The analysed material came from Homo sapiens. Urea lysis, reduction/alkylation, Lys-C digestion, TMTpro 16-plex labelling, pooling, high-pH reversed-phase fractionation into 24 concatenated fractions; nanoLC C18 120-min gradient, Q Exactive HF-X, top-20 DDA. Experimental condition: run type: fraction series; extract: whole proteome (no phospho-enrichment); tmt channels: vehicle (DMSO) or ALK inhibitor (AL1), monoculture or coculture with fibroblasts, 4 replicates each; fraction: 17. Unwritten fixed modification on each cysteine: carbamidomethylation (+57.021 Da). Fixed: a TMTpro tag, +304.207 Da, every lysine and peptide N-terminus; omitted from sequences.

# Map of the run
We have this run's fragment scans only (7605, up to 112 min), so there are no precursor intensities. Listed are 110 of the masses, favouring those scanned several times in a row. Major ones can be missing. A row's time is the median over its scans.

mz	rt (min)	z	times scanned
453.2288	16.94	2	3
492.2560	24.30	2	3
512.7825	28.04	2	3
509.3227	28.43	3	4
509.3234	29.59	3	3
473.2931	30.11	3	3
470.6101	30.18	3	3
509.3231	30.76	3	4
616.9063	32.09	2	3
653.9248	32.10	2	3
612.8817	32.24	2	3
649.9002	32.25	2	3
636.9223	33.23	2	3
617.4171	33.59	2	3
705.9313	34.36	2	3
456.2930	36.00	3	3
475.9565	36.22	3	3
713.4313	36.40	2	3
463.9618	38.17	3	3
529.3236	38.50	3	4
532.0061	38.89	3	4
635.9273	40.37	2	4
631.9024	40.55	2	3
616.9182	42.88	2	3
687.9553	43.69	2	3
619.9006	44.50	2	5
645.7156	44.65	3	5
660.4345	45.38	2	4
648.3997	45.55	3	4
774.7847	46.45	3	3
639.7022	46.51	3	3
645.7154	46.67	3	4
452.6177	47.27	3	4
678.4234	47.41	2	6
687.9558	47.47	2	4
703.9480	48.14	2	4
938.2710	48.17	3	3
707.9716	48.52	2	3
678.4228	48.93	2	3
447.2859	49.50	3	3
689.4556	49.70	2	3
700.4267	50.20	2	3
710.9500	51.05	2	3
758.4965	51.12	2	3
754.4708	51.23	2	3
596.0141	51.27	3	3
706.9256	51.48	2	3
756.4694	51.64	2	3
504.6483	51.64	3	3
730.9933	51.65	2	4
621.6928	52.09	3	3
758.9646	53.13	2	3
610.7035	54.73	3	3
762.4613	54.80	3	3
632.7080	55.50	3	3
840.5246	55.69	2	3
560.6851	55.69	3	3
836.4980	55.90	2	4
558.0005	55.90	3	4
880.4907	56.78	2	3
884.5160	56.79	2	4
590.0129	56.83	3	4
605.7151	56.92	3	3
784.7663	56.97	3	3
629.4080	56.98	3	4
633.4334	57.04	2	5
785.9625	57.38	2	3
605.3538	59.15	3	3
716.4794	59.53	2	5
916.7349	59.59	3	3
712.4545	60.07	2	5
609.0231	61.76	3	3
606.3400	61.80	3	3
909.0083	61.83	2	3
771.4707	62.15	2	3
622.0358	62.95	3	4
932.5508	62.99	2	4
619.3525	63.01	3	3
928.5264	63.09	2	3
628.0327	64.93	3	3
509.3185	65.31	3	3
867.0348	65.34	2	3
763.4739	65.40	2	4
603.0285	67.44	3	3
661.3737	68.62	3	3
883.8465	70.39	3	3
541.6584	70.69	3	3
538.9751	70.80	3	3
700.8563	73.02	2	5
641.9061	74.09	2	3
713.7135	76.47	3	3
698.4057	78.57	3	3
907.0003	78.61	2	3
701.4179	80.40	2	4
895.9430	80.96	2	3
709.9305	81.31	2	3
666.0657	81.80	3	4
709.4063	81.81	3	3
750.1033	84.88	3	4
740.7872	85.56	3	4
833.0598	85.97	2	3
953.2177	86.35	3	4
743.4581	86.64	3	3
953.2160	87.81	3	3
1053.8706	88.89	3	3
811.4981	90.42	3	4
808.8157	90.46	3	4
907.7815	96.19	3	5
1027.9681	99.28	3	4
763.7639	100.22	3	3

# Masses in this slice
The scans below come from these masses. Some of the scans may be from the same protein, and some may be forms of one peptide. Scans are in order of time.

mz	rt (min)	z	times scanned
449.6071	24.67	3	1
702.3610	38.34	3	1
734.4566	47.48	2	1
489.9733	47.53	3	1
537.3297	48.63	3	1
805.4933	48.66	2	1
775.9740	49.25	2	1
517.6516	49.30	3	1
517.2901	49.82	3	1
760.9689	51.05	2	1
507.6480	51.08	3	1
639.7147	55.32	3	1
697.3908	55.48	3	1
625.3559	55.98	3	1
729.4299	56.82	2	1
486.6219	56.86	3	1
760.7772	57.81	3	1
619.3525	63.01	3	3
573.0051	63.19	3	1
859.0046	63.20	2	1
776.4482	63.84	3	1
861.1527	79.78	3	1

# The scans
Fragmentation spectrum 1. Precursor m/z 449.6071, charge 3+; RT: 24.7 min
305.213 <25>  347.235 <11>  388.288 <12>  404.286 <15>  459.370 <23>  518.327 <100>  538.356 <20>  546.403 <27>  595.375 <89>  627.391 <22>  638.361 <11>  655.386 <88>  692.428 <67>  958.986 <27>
Annotated peaks:
538.356,y2
595.375,y3
692.428,y4
404.286,b1
518.327,b2
655.386,b3
638.361,b3-NH3
627.391,a3
305.213,tag ion
Best match: VNHPGSK (0.99)

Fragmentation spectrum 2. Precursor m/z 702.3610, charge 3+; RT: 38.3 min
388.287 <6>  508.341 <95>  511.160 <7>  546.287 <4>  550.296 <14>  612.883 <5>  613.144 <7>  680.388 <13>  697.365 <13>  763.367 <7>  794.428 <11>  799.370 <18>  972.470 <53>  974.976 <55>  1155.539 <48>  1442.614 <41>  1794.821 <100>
Annotated peaks:
508.341,y2
680.388,y4
794.428,y5
550.296,b2
697.365,b3
1155.539,b7
799.370,b11++
Best match: NMFTNQDRNGDGK (0.99)

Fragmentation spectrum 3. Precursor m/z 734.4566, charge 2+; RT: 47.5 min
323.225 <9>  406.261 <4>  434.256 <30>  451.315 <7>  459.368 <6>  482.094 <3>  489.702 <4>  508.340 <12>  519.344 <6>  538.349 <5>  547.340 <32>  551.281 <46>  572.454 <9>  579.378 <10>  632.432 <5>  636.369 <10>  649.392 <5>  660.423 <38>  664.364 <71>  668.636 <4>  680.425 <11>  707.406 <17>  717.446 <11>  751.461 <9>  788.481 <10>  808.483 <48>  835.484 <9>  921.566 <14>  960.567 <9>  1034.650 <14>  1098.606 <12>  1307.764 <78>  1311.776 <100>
Annotated peaks:
451.315,y1
508.340,y2
579.378,y3
680.425,y4
751.461,y5
808.483,y6
921.566,y7
1034.650,y8
434.256,b1
547.340,b2
660.423,b3
717.446,b4
788.481,b5
960.567,b7
406.261,a1
519.344,a2
632.432,a3
Best match: ELIGATAGK (0.99)

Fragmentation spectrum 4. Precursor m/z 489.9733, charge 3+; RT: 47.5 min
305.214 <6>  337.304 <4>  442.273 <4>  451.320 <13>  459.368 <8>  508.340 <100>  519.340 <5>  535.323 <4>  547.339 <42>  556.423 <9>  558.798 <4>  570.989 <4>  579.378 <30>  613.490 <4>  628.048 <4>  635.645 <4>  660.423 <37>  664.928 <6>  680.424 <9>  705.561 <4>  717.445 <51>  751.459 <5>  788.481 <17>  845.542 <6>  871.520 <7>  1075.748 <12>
Same neutral mass as scan 3, in a different charge state and at about the same time. Recurring here: scan 3's b3, b4, b5, y1, y2, y3, y4 and y5.
Annotated peaks:
451.320,y1
508.340,y2
579.378,y3
680.424,y4
751.459,y5
547.339,b2
660.423,b3
717.445,b4
788.481,b5
871.520,b6-H2O
519.340,a2
305.214,tag ion
Best match: ELIGATAGK (0.99)

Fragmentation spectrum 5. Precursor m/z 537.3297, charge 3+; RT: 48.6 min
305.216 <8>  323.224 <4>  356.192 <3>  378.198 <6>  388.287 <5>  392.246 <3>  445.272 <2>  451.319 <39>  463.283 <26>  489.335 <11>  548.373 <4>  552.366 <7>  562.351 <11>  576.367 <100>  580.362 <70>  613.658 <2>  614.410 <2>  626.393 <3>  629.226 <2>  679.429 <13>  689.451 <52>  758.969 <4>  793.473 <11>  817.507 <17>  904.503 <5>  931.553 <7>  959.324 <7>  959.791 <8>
Annotated peaks:
451.319,y1
580.362,y2
679.429,y3
793.473,y4
392.246,b1
463.283,b2
576.367,b3
689.451,b4
817.507,b5
931.553,b6
562.351,y2-H2O
904.503,y5-NH3
445.272,b2-H2O
548.373,a3
356.192,int. IQN
305.216,tag ion
Best match: SAIIQNVEK (0.99)

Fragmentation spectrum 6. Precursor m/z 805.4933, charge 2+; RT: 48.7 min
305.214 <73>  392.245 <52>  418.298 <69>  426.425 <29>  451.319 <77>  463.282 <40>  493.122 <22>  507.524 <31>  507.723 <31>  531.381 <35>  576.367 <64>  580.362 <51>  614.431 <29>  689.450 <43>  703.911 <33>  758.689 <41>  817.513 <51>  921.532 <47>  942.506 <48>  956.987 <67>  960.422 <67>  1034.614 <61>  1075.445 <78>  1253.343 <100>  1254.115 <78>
Same neutral mass as scan 5, in a different charge state and at about the same time. Recurring here: that scan's b1, b2, b3, b4, b5, y1 and y2.
Annotated peaks:
451.319,y1
580.362,y2
921.532,y5
1034.614,y6
392.245,b1
463.282,b2
576.367,b3
689.450,b4
817.513,b5
305.214,tag ion
Best match: SAIIQNVEK (0.99)

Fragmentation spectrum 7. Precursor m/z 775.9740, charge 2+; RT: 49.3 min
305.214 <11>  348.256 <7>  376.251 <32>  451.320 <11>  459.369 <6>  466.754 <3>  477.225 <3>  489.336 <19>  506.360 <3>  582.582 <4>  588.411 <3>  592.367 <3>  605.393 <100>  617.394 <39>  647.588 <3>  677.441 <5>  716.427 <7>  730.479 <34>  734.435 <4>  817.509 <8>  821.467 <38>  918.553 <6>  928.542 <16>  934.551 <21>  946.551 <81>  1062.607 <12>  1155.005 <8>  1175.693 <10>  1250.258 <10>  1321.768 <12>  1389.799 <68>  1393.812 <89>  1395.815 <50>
Annotated peaks:
451.320,y1
605.393,y3
734.435,y4
821.467,y5
934.551,y6
1062.607,y7
1175.693,y8
376.251,b1
489.336,b2
617.394,b3
730.479,b4
817.509,b5
946.551,b6
716.427,y4-H2O
928.542,b6-H2O
348.256,a1
918.553,a6
305.214,tag ion
Best match: ALQLSEPGK (0.99)

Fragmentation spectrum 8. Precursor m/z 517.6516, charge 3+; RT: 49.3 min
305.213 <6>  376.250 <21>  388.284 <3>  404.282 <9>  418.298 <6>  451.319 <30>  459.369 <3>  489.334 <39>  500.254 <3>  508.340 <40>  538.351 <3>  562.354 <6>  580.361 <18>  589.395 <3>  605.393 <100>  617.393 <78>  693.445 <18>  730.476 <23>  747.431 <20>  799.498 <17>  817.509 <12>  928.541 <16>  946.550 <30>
The same neutral mass as scan 7, in a different charge state and at about the same time. The peaks in common include that scan's b1, b2, b3, b4, b5, b6, y1 and y3.
Annotated peaks:
451.319,y1
508.340,y2
605.393,y3
376.250,b1
489.334,b2
617.393,b3
730.476,b4
817.509,b5
946.550,b6
799.498,b5-H2O
928.541,b6-H2O
589.395,a3
305.213,tag ion
Best match: ALQLSEPGK (0.99)

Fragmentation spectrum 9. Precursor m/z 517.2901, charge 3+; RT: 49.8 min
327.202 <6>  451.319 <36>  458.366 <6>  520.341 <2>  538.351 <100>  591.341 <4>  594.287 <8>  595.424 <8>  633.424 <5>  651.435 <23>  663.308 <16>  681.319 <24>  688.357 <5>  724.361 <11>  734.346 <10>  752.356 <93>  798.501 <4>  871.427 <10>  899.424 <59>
Annotated peaks:
451.319,y1
538.351,y2
651.435,y3
798.501,y4
594.287,b2
681.319,b3
752.356,b4
899.424,b5
520.341,y2-H2O
633.424,y3-H2O
663.308,b3-H2O
734.346,b4-H2O
724.361,a4
871.427,a5
Best match: CESAFLSK (0.99)

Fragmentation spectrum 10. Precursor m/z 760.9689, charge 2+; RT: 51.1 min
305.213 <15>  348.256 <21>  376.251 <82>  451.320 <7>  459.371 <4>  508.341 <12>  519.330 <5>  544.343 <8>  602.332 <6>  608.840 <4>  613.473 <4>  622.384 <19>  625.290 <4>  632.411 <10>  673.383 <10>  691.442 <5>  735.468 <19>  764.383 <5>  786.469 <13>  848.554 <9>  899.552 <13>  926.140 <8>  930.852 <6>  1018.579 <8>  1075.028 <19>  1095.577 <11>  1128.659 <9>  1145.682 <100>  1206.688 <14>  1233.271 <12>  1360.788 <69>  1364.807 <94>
Annotated peaks:
451.320,y1
508.341,y2
622.384,y3
735.468,y4
848.554,y5
1145.682,y8
376.251,b1
544.343,b3
673.383,b4
786.469,b5
899.552,b6
1128.659,y8-NH3
348.256,a1
305.213,tag ion
Best match: APAEILNGK (0.99)

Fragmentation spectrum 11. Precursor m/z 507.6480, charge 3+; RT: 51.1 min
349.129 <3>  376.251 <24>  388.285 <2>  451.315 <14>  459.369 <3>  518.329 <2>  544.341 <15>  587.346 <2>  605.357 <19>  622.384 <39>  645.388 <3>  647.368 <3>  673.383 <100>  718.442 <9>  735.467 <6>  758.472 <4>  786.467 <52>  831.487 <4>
Same neutral mass as scan 10, at another charge and at about the same time. Shared peaks include that scan's b1, b3, b4, b5, y1, y3 and y4.
Annotated peaks:
451.315,y1
622.384,y3
735.467,y4
376.251,b1
544.341,b3
673.383,b4
786.467,b5
605.357,y3-NH3
718.442,y4-NH3
645.388,a4
758.472,a5
Best match: APAEILNGK (0.99)

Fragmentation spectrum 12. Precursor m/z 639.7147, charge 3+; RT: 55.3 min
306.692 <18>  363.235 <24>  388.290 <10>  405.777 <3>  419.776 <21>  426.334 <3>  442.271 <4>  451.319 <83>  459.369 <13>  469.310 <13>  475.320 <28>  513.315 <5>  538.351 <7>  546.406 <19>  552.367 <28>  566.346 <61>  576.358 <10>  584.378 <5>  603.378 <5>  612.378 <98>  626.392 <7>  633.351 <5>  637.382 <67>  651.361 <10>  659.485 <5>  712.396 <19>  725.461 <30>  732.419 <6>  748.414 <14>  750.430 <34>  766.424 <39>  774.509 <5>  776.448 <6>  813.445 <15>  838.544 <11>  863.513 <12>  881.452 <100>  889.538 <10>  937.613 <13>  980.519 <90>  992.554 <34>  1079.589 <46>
Annotated peaks:
451.319,y1
566.346,y2
637.382,y3
766.424,y4
881.452,y5
980.519,y6
1079.589,y7
475.320,b2
612.378,b3
306.692,b3++
725.461,b4
363.235,b4++
838.544,b5
419.776,b5++
937.613,b6
469.310,b6++
576.358,b8++
748.414,y4-H2O
584.378,a3
Best match: LGHILVVDEADK (0.99)

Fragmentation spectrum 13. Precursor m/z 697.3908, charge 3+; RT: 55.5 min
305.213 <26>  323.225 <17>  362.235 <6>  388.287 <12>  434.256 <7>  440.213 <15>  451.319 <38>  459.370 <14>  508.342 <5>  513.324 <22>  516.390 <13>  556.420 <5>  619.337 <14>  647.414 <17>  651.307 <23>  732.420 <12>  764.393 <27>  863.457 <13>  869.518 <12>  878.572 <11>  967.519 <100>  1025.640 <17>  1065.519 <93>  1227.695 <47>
Annotated peaks:
451.319,y1
878.572,y5
1025.640,y6
513.324,y6++
1227.695,y8
362.235,b1
651.307,b3
764.393,b4
863.457,b5
1065.519,b7
647.414,y3-NH3
305.213,tag ion
Best match: GECIVSDFTIGRK (0.99)

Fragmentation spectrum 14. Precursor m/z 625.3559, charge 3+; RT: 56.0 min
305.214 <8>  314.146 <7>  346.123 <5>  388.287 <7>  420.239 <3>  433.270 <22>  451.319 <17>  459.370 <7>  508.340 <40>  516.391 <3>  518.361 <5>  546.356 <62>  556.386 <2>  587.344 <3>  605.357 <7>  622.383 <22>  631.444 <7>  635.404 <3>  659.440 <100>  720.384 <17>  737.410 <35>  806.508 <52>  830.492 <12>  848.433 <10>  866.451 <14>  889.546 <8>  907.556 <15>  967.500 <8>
Annotated peaks:
451.319,y1
508.340,y2
622.383,y3
737.410,y4
866.451,y5
967.500,y6
433.270,b1
546.356,b2
659.440,b3
806.508,b4
907.556,b5
605.357,y3-NH3
720.384,y4-NH3
889.546,b5-H2O
518.361,a2
631.444,a3
346.123,int. TED
305.214,tag ion
Best match: QLIFTTEDNGK (0.99)

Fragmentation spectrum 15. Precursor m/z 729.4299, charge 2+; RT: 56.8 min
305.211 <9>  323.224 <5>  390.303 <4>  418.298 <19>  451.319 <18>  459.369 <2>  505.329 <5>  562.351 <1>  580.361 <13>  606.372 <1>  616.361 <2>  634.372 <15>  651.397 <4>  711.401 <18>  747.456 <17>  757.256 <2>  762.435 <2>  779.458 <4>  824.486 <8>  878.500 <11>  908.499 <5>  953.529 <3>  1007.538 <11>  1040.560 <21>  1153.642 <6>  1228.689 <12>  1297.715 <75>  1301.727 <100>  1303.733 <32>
Annotated peaks:
451.319,y1
580.361,y2
711.401,y3
824.486,y4
953.529,y5
1040.560,y6
418.298,b1
505.329,b2
634.372,b3
747.456,b4
878.500,b5
1007.538,b6
562.351,y2-H2O
616.361,b3-H2O
390.303,a1
606.372,a3
Best match: LSEIMEK (0.99)

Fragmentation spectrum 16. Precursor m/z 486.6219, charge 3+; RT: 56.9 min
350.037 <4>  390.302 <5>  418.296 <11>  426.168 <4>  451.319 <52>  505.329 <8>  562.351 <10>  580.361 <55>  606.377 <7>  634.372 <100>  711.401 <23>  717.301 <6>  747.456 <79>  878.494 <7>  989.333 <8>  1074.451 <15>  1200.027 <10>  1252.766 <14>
Same neutral mass as scan 15, at another charge and at about the same time. Shared peaks include scan 15's b1, b2, b3, b4, b5, y1, y2 and y3.
Annotated peaks:
451.319,y1
580.361,y2
711.401,y3
418.296,b1
505.329,b2
634.372,b3
747.456,b4
878.494,b5
562.351,y2-H2O
390.302,a1
606.377,a3
Best match: LSEIMEK (0.98)

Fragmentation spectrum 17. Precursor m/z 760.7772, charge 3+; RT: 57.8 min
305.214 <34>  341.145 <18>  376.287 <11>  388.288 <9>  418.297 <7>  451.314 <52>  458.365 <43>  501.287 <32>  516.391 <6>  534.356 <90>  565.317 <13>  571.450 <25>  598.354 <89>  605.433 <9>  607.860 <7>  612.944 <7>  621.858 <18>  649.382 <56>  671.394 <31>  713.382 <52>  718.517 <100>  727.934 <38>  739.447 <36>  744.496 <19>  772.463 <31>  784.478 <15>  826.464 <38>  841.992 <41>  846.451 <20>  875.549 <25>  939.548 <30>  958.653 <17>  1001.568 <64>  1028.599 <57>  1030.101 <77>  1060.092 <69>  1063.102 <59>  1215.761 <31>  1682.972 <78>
Annotated peaks:
451.314,y1
598.354,y2
713.382,y3
826.464,y4
939.548,y5
1001.568,b7
501.287,b7++
565.317,b8++
621.858,b9++
671.394,b10++
727.934,b11++
784.478,b12++
1682.972,b13
841.992,b13++
534.356,y2-CH4SO
649.382,y3-CH4SO
875.549,y5-CH4SO
1215.761,y8-CH4SO
772.463,b5-NH3
739.447,precursor-CH4SO+++
341.145,int. PDQ
305.214,tag ion
Best match: GTGRIPDQLVILDM[+15.9949]K (0.99)

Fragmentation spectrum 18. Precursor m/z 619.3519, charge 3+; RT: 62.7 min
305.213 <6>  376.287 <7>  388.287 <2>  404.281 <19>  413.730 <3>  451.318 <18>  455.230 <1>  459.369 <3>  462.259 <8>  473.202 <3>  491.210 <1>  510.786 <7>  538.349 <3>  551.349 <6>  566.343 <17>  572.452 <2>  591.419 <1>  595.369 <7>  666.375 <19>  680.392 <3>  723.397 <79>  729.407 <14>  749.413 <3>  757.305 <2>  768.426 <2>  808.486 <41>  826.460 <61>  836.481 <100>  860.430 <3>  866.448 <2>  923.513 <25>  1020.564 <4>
Annotated peaks:
451.318,y1
566.343,y2
729.407,y3
826.460,y4
413.730,y4++
923.513,y5
462.259,y5++
1020.564,y6
510.786,y6++
404.281,b1
551.349,b2
666.375,b3
723.397,b4
836.481,b5
376.287,a1
808.486,a5
455.230,int. PPPY
473.202,int. PPYD
305.213,tag ion
Best match: VFDGIPPPYDK (0.99)

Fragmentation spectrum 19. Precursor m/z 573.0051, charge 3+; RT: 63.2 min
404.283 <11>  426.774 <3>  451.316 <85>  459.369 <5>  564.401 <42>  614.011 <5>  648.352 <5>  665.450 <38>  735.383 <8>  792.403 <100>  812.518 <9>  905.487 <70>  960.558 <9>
Annotated peaks:
451.316,y1
564.401,y2
665.450,y3
812.518,y4
404.283,b1
648.352,b3
735.383,b4
792.403,b5
905.487,b6
Best match: VEDSGIFTIK (0.99)

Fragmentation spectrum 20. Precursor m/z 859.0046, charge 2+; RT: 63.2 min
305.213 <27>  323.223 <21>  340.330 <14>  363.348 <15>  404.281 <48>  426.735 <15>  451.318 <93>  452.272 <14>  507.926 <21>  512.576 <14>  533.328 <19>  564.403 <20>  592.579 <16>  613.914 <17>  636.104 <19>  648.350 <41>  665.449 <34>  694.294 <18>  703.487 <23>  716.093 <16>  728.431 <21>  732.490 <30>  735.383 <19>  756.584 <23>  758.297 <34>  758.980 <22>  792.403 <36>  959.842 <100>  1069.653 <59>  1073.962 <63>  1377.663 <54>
The same neutral mass as scan 19, in a different charge state and at about the same time. Shared peaks include scan 19's b1, b3, b4, b5, y1, y2 and y3.
Annotated peaks:
451.318,y1
564.403,y2
665.449,y3
1069.653,y7
404.281,b1
533.328,b2
648.350,b3
735.383,b4
792.403,b5
305.213,tag ion
Best match: VEDSGIFTIK (0.99)

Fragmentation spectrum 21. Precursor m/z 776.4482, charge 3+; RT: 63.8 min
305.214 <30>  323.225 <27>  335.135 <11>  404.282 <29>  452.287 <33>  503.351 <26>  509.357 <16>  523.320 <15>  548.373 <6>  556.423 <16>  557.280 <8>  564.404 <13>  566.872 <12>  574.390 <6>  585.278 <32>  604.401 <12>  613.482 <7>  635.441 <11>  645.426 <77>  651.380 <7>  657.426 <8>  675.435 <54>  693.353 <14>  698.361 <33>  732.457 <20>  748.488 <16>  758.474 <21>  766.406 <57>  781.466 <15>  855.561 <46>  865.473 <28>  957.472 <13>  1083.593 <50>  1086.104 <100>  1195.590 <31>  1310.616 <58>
Annotated peaks:
564.404,y2
635.441,y3
509.357,y6++
566.872,y7++
781.466,y11++
452.287,b1
523.320,b2
651.380,b3
766.406,b4
865.473,b5
1195.590,b8
1310.616,b9
305.214,tag ion
Best match: FAQDVSQDDLIRAIK (0.99)

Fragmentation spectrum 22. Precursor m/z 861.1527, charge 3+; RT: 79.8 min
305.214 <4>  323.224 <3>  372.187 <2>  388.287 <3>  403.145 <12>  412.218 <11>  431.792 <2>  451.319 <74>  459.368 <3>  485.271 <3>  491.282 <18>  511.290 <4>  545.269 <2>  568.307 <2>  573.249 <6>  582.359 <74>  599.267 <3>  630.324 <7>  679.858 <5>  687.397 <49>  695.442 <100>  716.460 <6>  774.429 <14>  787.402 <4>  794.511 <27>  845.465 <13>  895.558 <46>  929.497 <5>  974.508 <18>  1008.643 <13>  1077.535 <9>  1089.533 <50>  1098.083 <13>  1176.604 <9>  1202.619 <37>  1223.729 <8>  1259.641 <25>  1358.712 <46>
Annotated peaks:
451.319,y1
582.359,y2
695.442,y3
794.511,y4
895.558,y5
1008.643,y6
1223.729,y9
491.282,b2
687.397,b4
774.429,b5
845.465,b6
974.508,b7
1089.533,b8
1202.619,b9
1259.641,b10
1358.712,b11
403.145,int. SAED
599.267,int. PVSAED
305.214,tag ion
Best match: GEPVSAEDLGVSGALTVLMK (0.99)

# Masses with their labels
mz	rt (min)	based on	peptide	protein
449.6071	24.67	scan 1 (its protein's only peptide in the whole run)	VNHPGSK	NUCB2 (rests on one peptide)
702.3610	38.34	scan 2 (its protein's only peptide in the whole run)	NMFTNQDRNGDGK	FKBP9 (or a close relative) (rests on one peptide)
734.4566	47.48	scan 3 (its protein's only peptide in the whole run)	ELIGATAGK	ASL (rests on one peptide)
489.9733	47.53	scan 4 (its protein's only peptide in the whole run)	ELIGATAGK	ASL (rests on one peptide)
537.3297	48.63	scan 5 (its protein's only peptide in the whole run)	SAIIQNVEK	PLCG1 (rests on one peptide)
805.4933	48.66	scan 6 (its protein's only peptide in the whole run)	SAIIQNVEK	PLCG1 (rests on one peptide)
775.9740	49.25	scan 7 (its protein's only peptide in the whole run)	ALQLSEPGK	TMEM126A (rests on one peptide)
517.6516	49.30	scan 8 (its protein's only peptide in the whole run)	ALQLSEPGK	TMEM126A (rests on one peptide)
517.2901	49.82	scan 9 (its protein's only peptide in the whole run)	CESAFLSK	RPL24 (rests on one peptide)
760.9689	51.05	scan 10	APAEILNGK	MTHFD1
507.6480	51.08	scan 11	APAEILNGK	MTHFD1
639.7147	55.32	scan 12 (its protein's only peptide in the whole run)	LGHILVVDEADK	VWA8 (rests on one peptide)
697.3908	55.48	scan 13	GECIVSDFTIGRK	NUP98
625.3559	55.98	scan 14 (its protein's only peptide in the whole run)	QLIFTTEDNGK	TSNAX (rests on one peptide)
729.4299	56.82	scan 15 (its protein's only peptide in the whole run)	LSEIMEK	AK1 (rests on one peptide)
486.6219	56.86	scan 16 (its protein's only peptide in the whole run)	LSEIMEK	AK1 (rests on one peptide)
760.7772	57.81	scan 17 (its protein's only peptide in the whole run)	GTGRIPDQLVILDM[+15.9949]K	TMED10 (rests on one peptide)
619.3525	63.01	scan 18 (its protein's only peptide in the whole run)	VFDGIPPPYDK	RPL13A (or a close relative) (rests on one peptide)
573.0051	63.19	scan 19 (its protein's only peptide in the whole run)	VEDSGIFTIK	MAN2A1 (rests on one peptide)
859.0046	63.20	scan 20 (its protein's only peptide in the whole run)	VEDSGIFTIK	MAN2A1 (rests on one peptide)
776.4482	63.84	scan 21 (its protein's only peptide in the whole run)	FAQDVSQDDLIRAIK	SNF8 (rests on one peptide)
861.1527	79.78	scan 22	GEPVSAEDLGVSGALTVLMK	MTHFD1

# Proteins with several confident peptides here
- Scans 10, 11 and 22: 2 peptides of C-1-tetrahydrofolate synthase, cytoplasmic (MTHFD1, P11586). These scans cover residues 2-10 and 597-616 of its 935 residues.